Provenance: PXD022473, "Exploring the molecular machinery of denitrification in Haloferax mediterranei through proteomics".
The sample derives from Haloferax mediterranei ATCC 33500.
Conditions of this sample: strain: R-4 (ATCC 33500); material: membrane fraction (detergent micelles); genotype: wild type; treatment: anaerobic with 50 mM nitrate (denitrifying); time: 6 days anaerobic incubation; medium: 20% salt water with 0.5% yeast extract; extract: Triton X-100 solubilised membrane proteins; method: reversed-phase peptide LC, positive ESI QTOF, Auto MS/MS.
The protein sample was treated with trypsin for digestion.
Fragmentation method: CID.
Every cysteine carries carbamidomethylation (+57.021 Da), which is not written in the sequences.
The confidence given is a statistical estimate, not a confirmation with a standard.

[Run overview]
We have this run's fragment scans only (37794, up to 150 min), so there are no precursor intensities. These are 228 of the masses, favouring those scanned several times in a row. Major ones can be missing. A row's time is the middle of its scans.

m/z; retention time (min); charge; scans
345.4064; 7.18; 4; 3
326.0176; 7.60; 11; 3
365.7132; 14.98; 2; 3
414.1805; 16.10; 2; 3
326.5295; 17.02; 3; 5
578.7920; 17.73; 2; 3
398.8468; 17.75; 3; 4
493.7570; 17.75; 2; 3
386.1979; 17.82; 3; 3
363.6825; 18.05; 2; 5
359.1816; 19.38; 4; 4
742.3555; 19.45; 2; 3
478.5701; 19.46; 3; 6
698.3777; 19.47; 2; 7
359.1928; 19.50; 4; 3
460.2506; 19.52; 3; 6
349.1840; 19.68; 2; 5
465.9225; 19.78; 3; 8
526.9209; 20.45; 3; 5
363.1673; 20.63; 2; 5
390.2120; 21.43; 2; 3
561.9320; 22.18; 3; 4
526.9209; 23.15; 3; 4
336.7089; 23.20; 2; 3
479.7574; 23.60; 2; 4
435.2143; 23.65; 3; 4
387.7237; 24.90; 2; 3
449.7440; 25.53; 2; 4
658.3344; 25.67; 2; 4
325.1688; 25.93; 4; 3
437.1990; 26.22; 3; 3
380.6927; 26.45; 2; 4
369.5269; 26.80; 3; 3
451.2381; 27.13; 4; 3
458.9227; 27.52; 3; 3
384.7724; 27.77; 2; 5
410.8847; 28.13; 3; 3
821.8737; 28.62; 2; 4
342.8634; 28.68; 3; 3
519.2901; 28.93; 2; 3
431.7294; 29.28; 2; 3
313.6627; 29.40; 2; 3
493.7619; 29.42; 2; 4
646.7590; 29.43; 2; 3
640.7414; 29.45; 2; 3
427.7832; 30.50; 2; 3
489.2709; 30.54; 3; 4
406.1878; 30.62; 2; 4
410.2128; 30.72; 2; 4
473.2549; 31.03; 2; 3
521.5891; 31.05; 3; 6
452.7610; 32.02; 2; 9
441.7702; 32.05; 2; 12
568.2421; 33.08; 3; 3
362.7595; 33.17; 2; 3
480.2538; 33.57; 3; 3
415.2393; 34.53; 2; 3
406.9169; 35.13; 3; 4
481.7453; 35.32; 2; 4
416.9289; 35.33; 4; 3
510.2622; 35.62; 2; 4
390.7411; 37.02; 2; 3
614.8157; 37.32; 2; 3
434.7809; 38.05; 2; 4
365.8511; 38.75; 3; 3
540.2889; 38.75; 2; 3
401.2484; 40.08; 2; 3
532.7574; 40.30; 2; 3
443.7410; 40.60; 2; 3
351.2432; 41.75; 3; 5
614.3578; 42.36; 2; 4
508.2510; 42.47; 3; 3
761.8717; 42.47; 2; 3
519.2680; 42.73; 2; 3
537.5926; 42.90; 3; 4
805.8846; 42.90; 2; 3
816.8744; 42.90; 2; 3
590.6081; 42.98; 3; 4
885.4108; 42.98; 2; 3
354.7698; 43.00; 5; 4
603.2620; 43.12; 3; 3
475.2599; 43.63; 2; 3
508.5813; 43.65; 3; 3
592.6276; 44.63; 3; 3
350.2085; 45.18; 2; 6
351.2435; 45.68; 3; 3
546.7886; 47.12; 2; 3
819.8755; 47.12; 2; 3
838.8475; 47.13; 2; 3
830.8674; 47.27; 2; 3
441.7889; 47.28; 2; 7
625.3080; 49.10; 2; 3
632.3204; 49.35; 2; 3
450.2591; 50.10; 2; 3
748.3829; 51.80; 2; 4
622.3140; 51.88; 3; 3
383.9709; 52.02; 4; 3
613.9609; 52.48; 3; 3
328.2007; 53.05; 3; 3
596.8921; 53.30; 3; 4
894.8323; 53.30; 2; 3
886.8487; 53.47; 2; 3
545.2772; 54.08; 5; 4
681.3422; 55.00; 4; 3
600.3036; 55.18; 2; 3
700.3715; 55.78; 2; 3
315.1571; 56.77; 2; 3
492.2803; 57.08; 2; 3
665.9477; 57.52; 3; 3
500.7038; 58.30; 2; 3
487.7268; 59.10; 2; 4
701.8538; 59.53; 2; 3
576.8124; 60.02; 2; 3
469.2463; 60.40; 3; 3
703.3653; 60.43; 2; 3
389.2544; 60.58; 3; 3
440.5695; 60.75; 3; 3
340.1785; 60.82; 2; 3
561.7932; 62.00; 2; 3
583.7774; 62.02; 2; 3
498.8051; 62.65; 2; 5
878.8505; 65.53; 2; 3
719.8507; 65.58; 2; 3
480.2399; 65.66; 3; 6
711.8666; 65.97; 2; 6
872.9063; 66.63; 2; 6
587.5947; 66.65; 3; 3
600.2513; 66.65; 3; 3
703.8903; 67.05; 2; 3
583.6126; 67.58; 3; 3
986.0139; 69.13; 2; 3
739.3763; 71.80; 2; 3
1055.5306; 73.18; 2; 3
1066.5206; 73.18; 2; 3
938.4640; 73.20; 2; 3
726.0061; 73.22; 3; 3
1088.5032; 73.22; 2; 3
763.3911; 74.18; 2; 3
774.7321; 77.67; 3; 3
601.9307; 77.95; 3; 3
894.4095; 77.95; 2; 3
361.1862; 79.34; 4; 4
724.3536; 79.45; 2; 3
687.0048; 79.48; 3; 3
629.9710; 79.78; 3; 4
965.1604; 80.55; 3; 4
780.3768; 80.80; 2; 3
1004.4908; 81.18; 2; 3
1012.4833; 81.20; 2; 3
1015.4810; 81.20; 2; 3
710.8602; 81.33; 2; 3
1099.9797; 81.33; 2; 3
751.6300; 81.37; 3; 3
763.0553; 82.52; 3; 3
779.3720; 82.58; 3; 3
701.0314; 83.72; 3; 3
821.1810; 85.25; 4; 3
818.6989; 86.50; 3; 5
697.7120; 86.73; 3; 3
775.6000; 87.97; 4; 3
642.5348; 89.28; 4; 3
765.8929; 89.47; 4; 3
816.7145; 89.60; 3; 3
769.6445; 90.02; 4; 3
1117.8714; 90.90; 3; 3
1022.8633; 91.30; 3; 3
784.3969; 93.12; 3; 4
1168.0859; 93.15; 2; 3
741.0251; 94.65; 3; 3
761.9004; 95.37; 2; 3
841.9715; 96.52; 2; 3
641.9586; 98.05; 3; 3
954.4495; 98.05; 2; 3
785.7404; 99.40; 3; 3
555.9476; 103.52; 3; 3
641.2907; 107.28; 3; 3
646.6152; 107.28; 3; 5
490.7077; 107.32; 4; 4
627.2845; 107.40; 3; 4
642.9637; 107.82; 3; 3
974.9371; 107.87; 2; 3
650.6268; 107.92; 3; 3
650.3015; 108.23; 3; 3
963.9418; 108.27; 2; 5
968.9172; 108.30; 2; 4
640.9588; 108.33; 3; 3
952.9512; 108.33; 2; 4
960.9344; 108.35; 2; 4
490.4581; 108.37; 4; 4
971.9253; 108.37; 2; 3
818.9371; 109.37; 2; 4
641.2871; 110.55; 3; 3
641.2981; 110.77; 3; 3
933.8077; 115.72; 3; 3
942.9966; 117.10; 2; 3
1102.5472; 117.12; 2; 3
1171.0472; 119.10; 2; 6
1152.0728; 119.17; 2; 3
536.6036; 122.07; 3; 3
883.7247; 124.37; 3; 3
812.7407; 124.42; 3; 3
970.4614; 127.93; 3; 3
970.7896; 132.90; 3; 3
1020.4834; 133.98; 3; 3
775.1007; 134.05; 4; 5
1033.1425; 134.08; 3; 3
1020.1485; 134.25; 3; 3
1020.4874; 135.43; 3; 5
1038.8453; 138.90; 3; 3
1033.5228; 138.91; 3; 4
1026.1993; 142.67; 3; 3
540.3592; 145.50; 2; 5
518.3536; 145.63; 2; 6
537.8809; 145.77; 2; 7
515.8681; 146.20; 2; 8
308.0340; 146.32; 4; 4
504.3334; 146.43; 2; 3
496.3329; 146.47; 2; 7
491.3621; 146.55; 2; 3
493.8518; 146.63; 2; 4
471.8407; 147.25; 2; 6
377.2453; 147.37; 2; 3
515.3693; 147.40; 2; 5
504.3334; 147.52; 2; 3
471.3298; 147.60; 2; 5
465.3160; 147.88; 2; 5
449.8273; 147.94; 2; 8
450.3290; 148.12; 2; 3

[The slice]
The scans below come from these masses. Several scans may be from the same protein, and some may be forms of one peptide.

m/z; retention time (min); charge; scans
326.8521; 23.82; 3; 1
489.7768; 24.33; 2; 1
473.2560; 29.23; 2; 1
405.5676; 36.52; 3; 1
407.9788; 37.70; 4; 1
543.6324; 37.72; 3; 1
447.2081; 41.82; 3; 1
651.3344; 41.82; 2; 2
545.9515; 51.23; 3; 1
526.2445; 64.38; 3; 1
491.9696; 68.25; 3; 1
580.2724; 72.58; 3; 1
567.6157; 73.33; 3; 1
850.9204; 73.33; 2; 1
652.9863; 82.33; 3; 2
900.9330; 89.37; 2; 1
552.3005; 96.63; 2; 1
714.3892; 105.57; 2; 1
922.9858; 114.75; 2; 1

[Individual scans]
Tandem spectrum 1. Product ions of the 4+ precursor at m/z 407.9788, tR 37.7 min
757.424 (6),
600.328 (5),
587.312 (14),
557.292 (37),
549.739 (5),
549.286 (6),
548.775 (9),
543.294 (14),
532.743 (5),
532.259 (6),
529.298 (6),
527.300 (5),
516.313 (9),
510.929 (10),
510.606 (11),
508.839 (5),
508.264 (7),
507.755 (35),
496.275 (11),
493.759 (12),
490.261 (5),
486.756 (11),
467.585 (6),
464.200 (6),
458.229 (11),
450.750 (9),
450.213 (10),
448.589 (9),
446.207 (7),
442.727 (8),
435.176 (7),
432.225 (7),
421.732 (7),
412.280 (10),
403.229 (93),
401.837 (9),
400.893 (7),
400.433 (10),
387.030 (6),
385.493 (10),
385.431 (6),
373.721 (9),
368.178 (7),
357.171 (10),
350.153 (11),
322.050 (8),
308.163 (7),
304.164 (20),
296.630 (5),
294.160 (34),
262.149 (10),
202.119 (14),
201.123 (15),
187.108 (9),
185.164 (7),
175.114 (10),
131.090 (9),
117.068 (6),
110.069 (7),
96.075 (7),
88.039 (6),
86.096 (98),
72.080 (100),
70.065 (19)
Annotation: 72.080 = imm(V), 86.096 = imm(L/I), 403.229 = y3, 557.292 = b10 2+, 507.755 = b9 2+, 304.164 = y2, 70.065 = imm(P), 202.119 = y3 2+, 510.606 = y13 3+, 548.775 = b10-NH3 2+, 516.313 = y4, 187.108 = b2, 110.069 = imm(H), 88.039 = imm(D)
Peptide call: VSGLHHPK(+43.01)DVIVER
Confidence: very weak, 35%
Other contenders: none close
Protein: Adenosine deaminase (HFX_2758, I3R875), if the peptide is right

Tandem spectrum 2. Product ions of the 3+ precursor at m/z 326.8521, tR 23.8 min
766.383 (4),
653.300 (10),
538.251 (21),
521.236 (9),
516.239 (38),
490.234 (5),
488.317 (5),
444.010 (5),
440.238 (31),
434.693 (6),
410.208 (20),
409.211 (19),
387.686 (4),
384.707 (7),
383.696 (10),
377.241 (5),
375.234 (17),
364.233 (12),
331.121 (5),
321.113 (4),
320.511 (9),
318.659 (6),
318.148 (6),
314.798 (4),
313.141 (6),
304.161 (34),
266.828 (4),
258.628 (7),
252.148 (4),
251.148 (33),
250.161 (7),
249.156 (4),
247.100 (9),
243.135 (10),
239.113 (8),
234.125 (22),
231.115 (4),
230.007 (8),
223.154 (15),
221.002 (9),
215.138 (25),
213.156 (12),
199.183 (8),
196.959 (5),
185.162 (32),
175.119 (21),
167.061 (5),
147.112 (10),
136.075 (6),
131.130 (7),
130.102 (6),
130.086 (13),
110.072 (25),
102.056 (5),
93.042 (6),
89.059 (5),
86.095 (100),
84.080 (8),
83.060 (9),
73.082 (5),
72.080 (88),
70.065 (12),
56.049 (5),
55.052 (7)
Annotation: 86.095 = imm(L/I), 72.080 = imm(V), 516.239 = y4, 304.161 = y2, 251.148 = int IH, 185.162 = a2, 440.238 = y7 2+, 110.072 = imm(H), 175.119 = y1, 223.154 = int IH-CO, 213.156 = b2, 364.233 = int LIH, 70.065 = imm(P), 653.300 = y5, 383.696 = y6 2+, 258.628 = y4 2+, 318.148 = y5-H2O 2+, 102.056 = imm(E), 73.082 = imm(V) 13C, 766.383 = y6
Peptide call: VLIHPDER
Confidence: very strong, 99%
Other contenders: none close
Protein: MarR family transcriptional regulator (HFX_0366, I3R1J2)

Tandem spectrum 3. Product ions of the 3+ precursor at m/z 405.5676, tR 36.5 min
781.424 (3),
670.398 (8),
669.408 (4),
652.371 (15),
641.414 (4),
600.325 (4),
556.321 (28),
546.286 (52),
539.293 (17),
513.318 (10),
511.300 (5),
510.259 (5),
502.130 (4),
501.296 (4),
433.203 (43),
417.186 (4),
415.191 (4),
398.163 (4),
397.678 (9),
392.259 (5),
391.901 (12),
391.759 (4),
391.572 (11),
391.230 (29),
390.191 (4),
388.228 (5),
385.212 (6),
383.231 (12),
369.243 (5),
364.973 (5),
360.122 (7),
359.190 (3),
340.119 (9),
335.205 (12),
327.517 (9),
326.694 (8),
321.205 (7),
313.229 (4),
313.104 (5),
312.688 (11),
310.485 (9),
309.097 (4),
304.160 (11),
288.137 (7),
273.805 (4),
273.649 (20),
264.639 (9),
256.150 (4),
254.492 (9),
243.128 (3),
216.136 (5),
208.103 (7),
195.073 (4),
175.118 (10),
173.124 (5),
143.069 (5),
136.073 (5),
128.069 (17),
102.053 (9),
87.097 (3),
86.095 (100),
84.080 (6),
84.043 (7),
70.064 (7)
Annotation: 86.095 = imm(L/I), 546.286 = y4, 433.203 = y3, 556.321 = b4, 273.649 = y4 2+, 539.293 = b4-NH3, 652.371 = b5-NH3, 335.205 = b5 2+, 383.231 = b6-NH3 2+, 304.160 = y2, 175.118 = y1, 264.639 = y4-H2O 2+, 102.053 = imm(E), 326.694 = b5-NH3 2+, 208.103 = y3-H2O 2+, 84.043 = imm(E-H2O), 385.212 = b3, 669.408 = b5, 415.191 = y3-H2O
Peptide call: LRDK(+43.01)ILEER
Confidence: strong, 85%
Other contenders: (+43.01)-LRDKILEER - very weak, 5%
These differ only in where the modification sits.
Protein: Adenosine deaminase (HFX_2758, I3R875)

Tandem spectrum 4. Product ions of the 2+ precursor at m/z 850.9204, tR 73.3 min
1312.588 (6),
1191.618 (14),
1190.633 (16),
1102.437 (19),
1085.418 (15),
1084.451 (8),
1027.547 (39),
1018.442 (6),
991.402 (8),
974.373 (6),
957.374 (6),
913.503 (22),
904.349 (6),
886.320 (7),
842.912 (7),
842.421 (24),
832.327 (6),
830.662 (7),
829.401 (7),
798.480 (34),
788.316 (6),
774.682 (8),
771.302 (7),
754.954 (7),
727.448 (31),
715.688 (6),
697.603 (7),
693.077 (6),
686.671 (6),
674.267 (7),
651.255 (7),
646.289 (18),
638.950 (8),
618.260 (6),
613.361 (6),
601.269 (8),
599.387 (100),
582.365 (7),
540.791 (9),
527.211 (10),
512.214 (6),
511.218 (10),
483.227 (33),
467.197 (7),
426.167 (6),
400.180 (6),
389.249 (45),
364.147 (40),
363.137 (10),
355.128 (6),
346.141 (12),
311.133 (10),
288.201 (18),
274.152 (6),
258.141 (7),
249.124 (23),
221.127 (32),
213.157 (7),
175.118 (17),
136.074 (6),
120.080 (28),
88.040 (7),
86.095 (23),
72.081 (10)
Annotation: 599.387 = y5, 389.249 = y3, 364.147 = b3, 1027.547 = y9, 798.480 = y7, 221.127 = a2, 727.448 = y6, 120.080 = imm(F), 842.421 = precursor-NH3 2+, 86.095 = imm(L/I), 249.124 = b2, 913.503 = y8, 1102.437 = b9, 288.201 = y2, 175.118 = y1, 1190.633 = y10, 1085.418 = b9-NH3, 346.141 = b3-H2O, 511.218 = b4, 527.211 = int TDFY, 1084.451 = b9-H2O, 886.320 = b7-NH3, 88.040 = imm(D), 771.302 = b6-NH3, 582.365 = y5-NH3, 788.316 = b6, 136.074 = imm(Y), 957.374 = b8-NH3, 974.373 = b8, 426.167 = int DFY, 1312.588 = b11
Peptide call: FTDFYNDAQPITLR
Confidence: very strong, 99%
Other contenders: none close
Protein: Adenosine deaminase (HFX_2758, I3R875)

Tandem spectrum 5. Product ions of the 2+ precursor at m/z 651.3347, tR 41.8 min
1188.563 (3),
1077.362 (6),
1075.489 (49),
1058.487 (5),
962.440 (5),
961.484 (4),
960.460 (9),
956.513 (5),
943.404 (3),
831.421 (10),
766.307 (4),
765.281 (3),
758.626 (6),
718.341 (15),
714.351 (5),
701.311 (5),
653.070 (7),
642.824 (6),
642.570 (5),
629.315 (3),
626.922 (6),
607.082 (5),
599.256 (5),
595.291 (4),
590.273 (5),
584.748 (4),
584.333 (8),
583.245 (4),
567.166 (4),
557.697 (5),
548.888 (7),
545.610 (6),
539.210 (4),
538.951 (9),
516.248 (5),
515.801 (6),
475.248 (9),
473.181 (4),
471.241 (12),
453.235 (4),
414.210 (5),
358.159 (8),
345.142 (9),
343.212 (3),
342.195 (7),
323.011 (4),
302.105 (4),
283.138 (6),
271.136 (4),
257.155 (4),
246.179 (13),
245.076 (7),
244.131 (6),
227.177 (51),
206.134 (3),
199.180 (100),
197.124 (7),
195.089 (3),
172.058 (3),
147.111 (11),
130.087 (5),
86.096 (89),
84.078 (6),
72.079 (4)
Annotation: 199.180 = a2, 86.096 = imm(L/I), 227.177 = b2, 1075.489 = y9, 718.341 = y6, 246.179 = y2, 471.241 = b4, 147.111 = y1, 831.421 = y7, 960.460 = y8, 475.248 = y4, 358.159 = int IDE, 584.333 = b5, 342.195 = b3, 245.076 = int DE, 642.824 = precursor-NH3 2+, 590.273 = y5, 701.311 = y6-NH3, 130.087 = y1-NH3, 72.079 = imm(V), 453.235 = b4-H2O, 1188.563 = y10
Peptide call: IIDELQDNDVK
Confidence: very strong, 99%
Other contenders: none close
Protein: Adenosine deaminase (HFX_2758, I3R875)

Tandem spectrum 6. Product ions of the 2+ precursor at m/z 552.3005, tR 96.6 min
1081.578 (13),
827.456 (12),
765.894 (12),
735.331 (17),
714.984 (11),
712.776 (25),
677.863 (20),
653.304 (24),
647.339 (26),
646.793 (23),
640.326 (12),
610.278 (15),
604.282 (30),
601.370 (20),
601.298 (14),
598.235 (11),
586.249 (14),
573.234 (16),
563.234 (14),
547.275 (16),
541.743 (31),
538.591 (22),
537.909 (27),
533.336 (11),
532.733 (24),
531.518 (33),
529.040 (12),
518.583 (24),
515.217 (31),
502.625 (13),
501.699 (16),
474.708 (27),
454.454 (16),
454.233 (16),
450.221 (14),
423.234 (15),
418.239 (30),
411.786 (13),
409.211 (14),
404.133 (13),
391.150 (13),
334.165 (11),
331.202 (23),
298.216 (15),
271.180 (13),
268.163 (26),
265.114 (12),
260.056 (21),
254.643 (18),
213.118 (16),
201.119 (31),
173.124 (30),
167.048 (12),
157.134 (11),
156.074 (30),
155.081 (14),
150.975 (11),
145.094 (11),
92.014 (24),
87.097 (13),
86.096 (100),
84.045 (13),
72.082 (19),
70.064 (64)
Annotation: -
Peptide call: no reliable match

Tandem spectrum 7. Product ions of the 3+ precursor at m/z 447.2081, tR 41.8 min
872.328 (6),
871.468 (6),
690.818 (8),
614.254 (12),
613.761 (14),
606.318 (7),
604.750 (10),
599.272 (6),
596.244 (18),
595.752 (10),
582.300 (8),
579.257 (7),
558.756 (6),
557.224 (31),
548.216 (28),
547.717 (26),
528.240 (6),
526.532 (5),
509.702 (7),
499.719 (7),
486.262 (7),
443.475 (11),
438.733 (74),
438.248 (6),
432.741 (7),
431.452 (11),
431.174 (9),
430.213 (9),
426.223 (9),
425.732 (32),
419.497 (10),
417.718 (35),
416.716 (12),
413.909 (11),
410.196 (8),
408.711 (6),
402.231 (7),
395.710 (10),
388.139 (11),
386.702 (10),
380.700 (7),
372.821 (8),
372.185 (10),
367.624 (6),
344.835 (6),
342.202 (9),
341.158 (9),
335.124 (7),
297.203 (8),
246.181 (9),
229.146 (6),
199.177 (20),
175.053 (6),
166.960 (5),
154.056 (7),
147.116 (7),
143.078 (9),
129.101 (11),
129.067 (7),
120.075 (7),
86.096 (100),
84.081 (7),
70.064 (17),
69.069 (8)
Annotation: -
Peptide call: no reliable match

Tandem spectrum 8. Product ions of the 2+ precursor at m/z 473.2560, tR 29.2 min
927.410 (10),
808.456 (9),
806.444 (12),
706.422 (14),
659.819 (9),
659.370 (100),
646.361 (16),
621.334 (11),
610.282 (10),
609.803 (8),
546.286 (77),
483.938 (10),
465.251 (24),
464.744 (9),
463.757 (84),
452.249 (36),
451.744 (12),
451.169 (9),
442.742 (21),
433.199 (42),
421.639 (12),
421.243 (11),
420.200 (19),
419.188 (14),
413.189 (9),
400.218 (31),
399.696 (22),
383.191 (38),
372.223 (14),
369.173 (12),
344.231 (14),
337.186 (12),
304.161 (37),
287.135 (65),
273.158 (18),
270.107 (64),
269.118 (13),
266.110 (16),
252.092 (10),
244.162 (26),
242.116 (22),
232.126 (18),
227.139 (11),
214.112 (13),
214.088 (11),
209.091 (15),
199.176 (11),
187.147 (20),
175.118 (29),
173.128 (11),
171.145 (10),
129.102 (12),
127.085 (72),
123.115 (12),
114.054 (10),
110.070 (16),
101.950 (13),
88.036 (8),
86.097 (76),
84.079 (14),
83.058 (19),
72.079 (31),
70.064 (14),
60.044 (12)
Against scan 3, the neutral mass is about 269.18 Da lighter. Shared peaks include scan 3's y1, y2, y3 and y4. Shifted by that mass: scan 3's b4 to 287.135 (b2 here), b5 to 400.218 (b3 here).
Annotation: 659.370 = y5, 546.286 = y4, 86.097 = imm(L/I), 287.135 = b2, 270.107 = b2-NH3, 433.199 = y3, 383.191 = b3-NH3, 304.161 = y2, 400.218 = b3, 175.118 = y1, 372.223 = a3
Peptide call: DK(+43.01)ILEER
Confidence: moderate, 80%
Other contenders: (+43.01)-DKILEER - very weak, 10%
These differ only in where the modification sits.
Protein: Adenosine deaminase (HFX_2758, I3R875)

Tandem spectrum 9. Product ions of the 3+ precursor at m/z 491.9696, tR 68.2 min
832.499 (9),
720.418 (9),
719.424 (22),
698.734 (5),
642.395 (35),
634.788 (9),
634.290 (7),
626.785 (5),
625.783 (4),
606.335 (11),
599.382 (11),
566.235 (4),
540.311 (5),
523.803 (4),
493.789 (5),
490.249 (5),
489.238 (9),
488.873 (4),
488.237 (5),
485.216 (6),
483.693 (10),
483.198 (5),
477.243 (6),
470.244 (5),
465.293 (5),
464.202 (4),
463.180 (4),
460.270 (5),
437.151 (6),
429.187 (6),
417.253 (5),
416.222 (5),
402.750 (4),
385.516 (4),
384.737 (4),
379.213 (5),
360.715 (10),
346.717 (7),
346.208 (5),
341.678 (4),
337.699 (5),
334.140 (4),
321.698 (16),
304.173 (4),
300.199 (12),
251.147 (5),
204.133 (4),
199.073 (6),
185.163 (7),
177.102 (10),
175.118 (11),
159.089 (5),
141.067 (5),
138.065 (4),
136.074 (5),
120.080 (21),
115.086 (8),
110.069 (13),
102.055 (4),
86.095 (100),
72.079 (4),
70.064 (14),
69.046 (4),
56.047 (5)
Annotation: 86.095 = imm(L/I), 642.395 = y6, 719.424 = b6, 321.698 = y6 2+, 70.064 = imm(P), 110.069 = imm(H), 606.335 = b5, 832.499 = b7, 379.213 = b3, 251.147 = b2, 493.789 = b9 2+
Peptide call: LHQLNLLPGIGKK(+43.01)
Confidence: moderate, 65%
Other contenders: LHQLNLLPGIGK(+43.01)K - very weak, 25%
These differ only in where the modification sits.
Protein: Adenosine deaminase (HFX_2758, I3R875)

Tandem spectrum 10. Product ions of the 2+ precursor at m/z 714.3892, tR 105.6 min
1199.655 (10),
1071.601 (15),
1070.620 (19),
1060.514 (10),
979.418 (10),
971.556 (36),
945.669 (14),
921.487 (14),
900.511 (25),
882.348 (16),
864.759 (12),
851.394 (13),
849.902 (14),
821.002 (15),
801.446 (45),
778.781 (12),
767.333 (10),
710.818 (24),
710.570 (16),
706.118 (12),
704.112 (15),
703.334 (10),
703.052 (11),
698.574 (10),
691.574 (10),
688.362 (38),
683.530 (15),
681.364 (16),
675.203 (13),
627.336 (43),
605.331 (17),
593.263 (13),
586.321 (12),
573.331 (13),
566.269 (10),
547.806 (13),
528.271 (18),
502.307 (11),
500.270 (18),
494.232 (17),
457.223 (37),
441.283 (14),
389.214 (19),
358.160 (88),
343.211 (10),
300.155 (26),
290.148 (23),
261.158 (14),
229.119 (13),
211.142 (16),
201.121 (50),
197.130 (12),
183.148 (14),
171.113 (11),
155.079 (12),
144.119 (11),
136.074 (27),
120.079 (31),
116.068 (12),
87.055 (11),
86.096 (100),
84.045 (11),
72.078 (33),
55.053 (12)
Annotation: 86.096 = imm(L/I), 358.160 = b3, 201.121 = a2, 801.446 = y7, 627.336 = b6, 688.362 = y6, 457.223 = b4, 971.556 = y9, 72.078 = imm(V), 300.155 = int EVA, 900.511 = y8, 290.148 = y2, 1070.620 = y10, 389.214 = y3, 500.270 = a5, 528.271 = b5, 229.119 = b2, 573.331 = y5, 171.113 = int VA, 84.045 = imm(E-H2O), 502.307 = y4, 1199.655 = y11
Peptide call: DIEVAVLDALVDR
Confidence: very strong, 99%
Other contenders: none close
Protein: MarR family transcriptional regulator (HFX_0366, I3R1J2)

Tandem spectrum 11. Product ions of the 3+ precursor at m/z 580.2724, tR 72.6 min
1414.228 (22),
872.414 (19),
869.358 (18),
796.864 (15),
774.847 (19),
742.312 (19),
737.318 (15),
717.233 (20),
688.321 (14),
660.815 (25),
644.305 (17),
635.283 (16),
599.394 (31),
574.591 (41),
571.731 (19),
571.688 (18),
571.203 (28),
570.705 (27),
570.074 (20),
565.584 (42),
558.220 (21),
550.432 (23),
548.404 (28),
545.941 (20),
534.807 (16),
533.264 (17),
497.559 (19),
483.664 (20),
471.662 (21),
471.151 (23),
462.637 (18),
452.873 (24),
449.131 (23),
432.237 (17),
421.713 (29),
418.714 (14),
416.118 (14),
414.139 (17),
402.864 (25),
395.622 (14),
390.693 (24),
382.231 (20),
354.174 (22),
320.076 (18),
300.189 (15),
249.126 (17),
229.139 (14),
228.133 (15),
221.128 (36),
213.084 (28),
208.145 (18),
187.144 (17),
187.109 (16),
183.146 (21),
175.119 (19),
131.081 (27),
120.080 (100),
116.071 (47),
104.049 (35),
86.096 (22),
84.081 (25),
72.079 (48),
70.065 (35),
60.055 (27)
Annotation: -
Peptide call: unassigned

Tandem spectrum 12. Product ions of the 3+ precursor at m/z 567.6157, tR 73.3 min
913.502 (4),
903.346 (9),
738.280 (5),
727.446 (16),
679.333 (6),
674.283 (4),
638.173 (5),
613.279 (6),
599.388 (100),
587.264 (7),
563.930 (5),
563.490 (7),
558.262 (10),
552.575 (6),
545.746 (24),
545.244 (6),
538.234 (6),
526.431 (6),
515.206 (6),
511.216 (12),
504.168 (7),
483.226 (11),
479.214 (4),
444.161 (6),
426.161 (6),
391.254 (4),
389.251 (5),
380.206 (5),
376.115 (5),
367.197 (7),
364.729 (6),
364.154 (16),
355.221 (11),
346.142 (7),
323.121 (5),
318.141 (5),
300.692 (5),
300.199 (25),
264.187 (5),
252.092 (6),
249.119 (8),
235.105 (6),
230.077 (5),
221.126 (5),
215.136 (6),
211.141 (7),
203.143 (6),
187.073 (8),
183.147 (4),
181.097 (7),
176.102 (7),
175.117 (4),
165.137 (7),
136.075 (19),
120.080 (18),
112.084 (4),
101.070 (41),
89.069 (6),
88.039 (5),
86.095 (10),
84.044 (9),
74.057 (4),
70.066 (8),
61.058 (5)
Same neutral mass as scan 4, at another charge and at about the same time. The peaks in common include that scan's b2, b3, b4, y1, y3, y5, y6 and y8.
Annotation: 599.388 = y5, 101.070 = imm(Q), 300.199 = y5 2+, 136.075 = imm(Y), 120.080 = imm(F), 364.154 = b3, 727.446 = y6, 511.216 = b4, 355.221 = y6-H2O 2+, 483.226 = a4, 86.095 = imm(L/I), 84.044 = imm(Q-NH3), 903.346 = b7, 70.066 = imm(P), 187.073 = int DA, 249.119 = b2, 346.142 = b3-H2O, 221.126 = a2, 230.077 = int ND, 88.039 = imm(D), 389.251 = y3, 913.502 = y8, 674.283 = b5, 175.117 = y1
Peptide call: FTDFYNDAQPITLR
Confidence: very strong, 99%
Other contenders: none close
Protein: Adenosine deaminase (HFX_2758, I3R875)

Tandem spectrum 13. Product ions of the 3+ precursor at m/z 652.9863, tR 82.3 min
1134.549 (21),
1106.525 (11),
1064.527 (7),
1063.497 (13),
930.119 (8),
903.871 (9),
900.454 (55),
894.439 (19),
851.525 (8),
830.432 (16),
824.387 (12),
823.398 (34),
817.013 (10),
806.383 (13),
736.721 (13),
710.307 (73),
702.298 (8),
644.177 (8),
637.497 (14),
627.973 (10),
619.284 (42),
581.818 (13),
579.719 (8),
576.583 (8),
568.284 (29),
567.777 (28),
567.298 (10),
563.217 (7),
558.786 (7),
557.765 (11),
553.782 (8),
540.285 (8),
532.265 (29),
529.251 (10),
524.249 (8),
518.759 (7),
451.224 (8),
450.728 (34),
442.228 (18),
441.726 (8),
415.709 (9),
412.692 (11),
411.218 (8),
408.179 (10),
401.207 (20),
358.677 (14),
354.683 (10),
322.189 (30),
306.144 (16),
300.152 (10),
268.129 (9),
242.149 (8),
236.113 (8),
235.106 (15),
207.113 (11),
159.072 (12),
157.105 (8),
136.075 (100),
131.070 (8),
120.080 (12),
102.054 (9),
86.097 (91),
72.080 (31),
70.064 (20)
Annotation: 136.075 = imm(Y), 86.097 = imm(L/I), 710.307 = y6, 900.454 = b8, 619.284 = b5, 450.728 = b8 2+, 823.398 = y7, 322.189 = y2, 532.265 = b9 2+, 568.284 = b10 2+ 13C, 567.777 = b10 2+, 1134.549 = b10, 70.064 = imm(P), 894.439 = y8, 442.228 = b8-NH3 2+, 306.144 = int AYA, 235.106 = int AY, 358.677 = b6 2+, 806.383 = y7-NH3, 120.080 = imm(F), 207.113 = int AY-CO, 529.251 = y9 2+, 102.054 = imm(E), 441.726 = b8-H2O 2+, 524.249 = y4, 242.149 = int ALG, 558.786 = b10-H2O 2+
Peptide call: RFDAEPIAYALGESDFR
Confidence: very strong, 99%
Other contenders: none close
Protein: Adenosine deaminase (HFX_2758, I3R875)

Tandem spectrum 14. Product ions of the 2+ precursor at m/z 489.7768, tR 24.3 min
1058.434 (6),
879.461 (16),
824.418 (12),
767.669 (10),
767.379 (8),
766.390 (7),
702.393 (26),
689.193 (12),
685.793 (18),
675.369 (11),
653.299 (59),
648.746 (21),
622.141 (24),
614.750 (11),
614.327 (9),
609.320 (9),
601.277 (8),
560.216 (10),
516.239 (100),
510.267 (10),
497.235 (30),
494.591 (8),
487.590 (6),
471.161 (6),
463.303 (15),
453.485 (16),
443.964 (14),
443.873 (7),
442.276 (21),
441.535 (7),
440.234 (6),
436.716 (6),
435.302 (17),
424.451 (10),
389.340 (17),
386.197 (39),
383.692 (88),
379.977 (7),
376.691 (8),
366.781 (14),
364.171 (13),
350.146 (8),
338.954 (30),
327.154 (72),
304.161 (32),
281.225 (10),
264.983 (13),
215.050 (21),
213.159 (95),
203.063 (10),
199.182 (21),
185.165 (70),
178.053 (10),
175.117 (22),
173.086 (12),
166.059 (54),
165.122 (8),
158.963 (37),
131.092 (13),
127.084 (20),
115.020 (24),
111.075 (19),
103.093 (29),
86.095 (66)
The same neutral mass as scan 2, in a different charge state. Shared peaks include scan 2's b2, y1, y2, y4, y5, y6, y6 2+ and y7 2+.
Annotation: 516.239 = y4, 213.159 = b2, 383.692 = y6 2+, 327.154 = y5 2+, 185.165 = a2, 86.095 = imm(L/I), 653.299 = y5, 304.161 = y2, 175.117 = y1, 879.461 = y7, 463.303 = b4, 350.146 = int HPD, 766.390 = y6, 440.234 = y7 2+
Peptide call: VLIHPDER
Confidence: very strong, 99%
Other contenders: none close
Protein: MarR family transcriptional regulator (HFX_0366, I3R1J2)

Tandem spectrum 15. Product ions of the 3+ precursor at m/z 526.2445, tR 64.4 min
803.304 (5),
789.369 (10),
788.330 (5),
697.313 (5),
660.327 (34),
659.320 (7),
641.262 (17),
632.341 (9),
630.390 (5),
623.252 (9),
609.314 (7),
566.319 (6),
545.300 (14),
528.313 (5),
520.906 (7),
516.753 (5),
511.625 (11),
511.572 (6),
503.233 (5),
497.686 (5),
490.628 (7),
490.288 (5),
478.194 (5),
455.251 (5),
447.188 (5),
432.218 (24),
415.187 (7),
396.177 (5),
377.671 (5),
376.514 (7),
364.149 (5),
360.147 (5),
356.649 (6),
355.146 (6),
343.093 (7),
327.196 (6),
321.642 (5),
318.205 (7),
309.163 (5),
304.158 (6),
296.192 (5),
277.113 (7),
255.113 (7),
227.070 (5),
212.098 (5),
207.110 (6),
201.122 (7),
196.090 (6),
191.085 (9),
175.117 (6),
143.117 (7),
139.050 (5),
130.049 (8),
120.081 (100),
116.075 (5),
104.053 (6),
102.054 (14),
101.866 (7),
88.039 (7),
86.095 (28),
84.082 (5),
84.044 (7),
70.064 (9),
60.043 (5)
Annotation: 120.081 = imm(F), 660.327 = y5, 86.095 = imm(L/I), 432.218 = y3, 641.262 = b6, 102.054 = imm(E), 545.300 = y4, 789.369 = y6, 623.252 = b6-H2O, 70.064 = imm(P), 84.044 = imm(E-H2O), 88.039 = imm(D), 415.187 = y3-NH3, 277.113 = int FE, 304.158 = y2, 175.117 = y1, 364.149 = int SFE, 503.233 = y8-H2O 2+, 60.043 = imm(S), 788.330 = b7
Peptide call: HGPFDSFEDLQER
Confidence: very strong, 99%
Other contenders: none close
Protein: Adenosine deaminase (HFX_2758, I3R875)

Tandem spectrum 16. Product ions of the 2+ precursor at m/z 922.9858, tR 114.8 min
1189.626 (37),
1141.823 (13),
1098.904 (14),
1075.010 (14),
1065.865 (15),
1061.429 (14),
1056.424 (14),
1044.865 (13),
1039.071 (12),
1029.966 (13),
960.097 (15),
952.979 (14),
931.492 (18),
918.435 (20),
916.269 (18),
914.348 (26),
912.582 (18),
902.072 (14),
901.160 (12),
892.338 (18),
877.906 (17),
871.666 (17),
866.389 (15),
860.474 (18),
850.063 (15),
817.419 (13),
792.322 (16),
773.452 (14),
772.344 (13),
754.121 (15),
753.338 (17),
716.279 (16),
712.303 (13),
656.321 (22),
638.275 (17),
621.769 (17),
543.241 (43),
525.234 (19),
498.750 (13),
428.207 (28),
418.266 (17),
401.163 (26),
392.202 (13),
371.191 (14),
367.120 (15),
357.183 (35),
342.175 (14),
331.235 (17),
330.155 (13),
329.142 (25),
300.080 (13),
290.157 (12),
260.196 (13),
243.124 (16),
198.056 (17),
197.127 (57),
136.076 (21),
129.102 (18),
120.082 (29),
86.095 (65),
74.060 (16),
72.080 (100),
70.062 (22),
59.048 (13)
Annotation: 72.080 = imm(V), 86.095 = imm(L/I), 543.241 = b6, 1189.626 = y11, 357.183 = b4, 428.207 = b5, 401.163 = int VDAD, 656.321 = b7, 525.234 = b6-H2O, 860.474 = y8, 129.102 = y1-H2O, 331.235 = y3, 418.266 = y4, 753.338 = b8-H2O, 74.060 = imm(T), 260.196 = y2
Peptide call: AAVDADIDTIEEALSALK
Confidence: strong, 90%
Other contenders: none close
Protein: MarR family transcriptional regulator (HFX_0366, I3R1J2)

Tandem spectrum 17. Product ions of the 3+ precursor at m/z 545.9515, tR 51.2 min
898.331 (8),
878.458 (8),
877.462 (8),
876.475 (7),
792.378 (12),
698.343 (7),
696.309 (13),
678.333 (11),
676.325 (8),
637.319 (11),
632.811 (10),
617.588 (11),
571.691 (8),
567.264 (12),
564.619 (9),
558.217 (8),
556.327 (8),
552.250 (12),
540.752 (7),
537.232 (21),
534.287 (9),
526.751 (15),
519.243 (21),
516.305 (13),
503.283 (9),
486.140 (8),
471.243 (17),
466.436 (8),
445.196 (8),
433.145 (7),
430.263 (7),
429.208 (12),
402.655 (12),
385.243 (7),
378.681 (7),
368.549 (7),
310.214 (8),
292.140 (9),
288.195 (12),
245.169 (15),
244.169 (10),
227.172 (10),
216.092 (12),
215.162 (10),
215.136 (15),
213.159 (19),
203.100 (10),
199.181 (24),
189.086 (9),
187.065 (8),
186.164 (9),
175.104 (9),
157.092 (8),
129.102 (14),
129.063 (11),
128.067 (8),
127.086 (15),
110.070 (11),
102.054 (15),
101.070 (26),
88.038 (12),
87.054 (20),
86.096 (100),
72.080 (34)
Annotation: -
Peptide call: none found

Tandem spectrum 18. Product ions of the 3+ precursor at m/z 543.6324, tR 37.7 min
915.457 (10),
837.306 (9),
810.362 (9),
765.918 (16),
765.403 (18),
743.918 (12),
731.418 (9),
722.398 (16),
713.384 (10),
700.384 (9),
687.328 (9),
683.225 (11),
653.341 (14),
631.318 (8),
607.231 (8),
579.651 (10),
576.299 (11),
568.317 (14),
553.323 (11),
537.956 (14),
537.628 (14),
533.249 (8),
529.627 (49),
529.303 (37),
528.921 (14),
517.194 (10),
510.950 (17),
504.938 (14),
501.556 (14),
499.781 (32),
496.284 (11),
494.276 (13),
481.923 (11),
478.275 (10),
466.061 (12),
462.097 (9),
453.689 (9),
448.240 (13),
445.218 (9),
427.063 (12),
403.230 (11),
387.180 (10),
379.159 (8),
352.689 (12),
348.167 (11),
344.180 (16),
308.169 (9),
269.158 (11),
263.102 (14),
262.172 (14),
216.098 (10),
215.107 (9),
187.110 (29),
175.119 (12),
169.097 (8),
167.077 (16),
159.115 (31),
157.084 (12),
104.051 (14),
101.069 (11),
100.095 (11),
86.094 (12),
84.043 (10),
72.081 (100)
Annotation: 72.081 = imm(V), 499.781 = y8 2+, 159.115 = a2, 187.110 = b2, 765.403 = y13 2+, 537.956 = precursor-NH3 3+, 568.317 = y9 2+, 537.628 = precursor-H2O 3+, 494.276 = b5, 86.094 = imm(L/I), 175.119 = y1, 403.230 = y3, 713.384 = y6-NH3, 308.169 = int GLH, 169.097 = b2-H2O
Peptide call: VSGLHHPK(+43.01)DVIVER
Confidence: very weak, 35%
Other contenders: none close
Protein: Adenosine deaminase (HFX_2758, I3R875), if the peptide is right

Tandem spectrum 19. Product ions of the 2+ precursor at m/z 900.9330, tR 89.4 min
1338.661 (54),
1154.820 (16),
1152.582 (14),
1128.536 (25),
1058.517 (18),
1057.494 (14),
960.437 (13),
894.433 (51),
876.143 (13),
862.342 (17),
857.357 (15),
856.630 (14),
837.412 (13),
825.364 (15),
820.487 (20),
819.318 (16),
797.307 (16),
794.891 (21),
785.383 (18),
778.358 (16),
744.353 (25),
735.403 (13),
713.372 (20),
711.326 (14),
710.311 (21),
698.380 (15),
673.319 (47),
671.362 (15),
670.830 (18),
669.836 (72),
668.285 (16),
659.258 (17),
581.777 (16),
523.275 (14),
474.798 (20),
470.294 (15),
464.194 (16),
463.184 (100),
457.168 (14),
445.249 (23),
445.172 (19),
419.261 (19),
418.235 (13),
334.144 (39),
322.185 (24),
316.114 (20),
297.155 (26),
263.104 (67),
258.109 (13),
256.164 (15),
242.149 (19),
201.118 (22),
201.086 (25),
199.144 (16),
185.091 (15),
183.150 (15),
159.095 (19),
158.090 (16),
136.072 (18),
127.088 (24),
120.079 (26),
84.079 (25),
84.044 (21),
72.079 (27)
Against scan 13, this peptide measures about 156.09 Da lighter. Shared peaks include that scan's y2, y6 and y8. Moved by the same mass: that scan's b8 to 744.353 (b7 here).
Annotation: 463.184 = b4, 669.836 = y12 2+, 263.104 = b2, 1338.661 = y12, 894.433 = y8, 673.319 = b6, 334.144 = b3, 120.079 = imm(F), 1128.536 = y10, 744.353 = b7, 201.086 = int AE, 322.185 = y2, 710.311 = y6, 84.044 = imm(E-H2O), 316.114 = int DAE, 445.172 = b4-H2O, 242.149 = int ALG, 158.090 = y1-NH3, 1057.494 = y9, 960.437 = b9-H2O
Peptide call: FDAEPIAYALGESDFR
Confidence: very strong, 99%
Other contenders: none close
Protein: Adenosine deaminase (HFX_2758, I3R875)

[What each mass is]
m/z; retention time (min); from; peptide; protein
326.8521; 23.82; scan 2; VLIHPDER; MarR family transcriptional regulator (I3R1J2)
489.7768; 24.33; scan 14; VLIHPDER; MarR family transcriptional regulator (I3R1J2)
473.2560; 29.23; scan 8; DK(+43.01)ILEER (site uncertain); Adenosine deaminase (I3R875)
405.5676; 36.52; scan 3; LRDK(+43.01)ILEER (site uncertain); Adenosine deaminase (I3R875)
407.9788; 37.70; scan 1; VSGLHHPK(+43.01)DVIVER (only a guess); Adenosine deaminase (I3R875), if the peptide is right
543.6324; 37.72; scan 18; VSGLHHPK(+43.01)DVIVER (only a guess); Adenosine deaminase (I3R875), if the peptide is right
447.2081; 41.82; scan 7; not assigned; -
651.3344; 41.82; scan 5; IIDELQDNDVK; Adenosine deaminase (I3R875)
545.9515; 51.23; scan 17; not assigned; -
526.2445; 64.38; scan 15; HGPFDSFEDLQER; Adenosine deaminase (I3R875)
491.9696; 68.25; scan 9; LHQLNLLPGIGKK(+43.01) (site uncertain); Adenosine deaminase (I3R875)
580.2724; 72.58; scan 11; not assigned; -
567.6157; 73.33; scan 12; FTDFYNDAQPITLR; Adenosine deaminase (I3R875)
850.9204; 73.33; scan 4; FTDFYNDAQPITLR; Adenosine deaminase (I3R875)
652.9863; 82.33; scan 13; RFDAEPIAYALGESDFR; Adenosine deaminase (I3R875)
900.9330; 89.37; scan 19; FDAEPIAYALGESDFR; Adenosine deaminase (I3R875)
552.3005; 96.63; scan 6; not assigned; -
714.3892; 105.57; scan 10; DIEVAVLDALVDR; MarR family transcriptional regulator (I3R1J2)
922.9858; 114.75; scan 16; AAVDADIDTIEEALSALK; MarR family transcriptional regulator (I3R1J2)

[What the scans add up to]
- Scans 2, 10, 14 and 16: 3 peptides of MarR family transcriptional regulator (HFX_0366, I3R1J2). These scans cover residues 12-24, 36-53 and 67-74 of its 99 residues.
- Scans 3, 4, 5, 8, 9, 12, 13, 15 and 19: 8 peptides of Adenosine deaminase (HFX_2758, I3R875). These scans cover residues 33-49, 112-147, 150-162 and 177-187 of its 196 residues. Scans 1 and 18 may belong here too.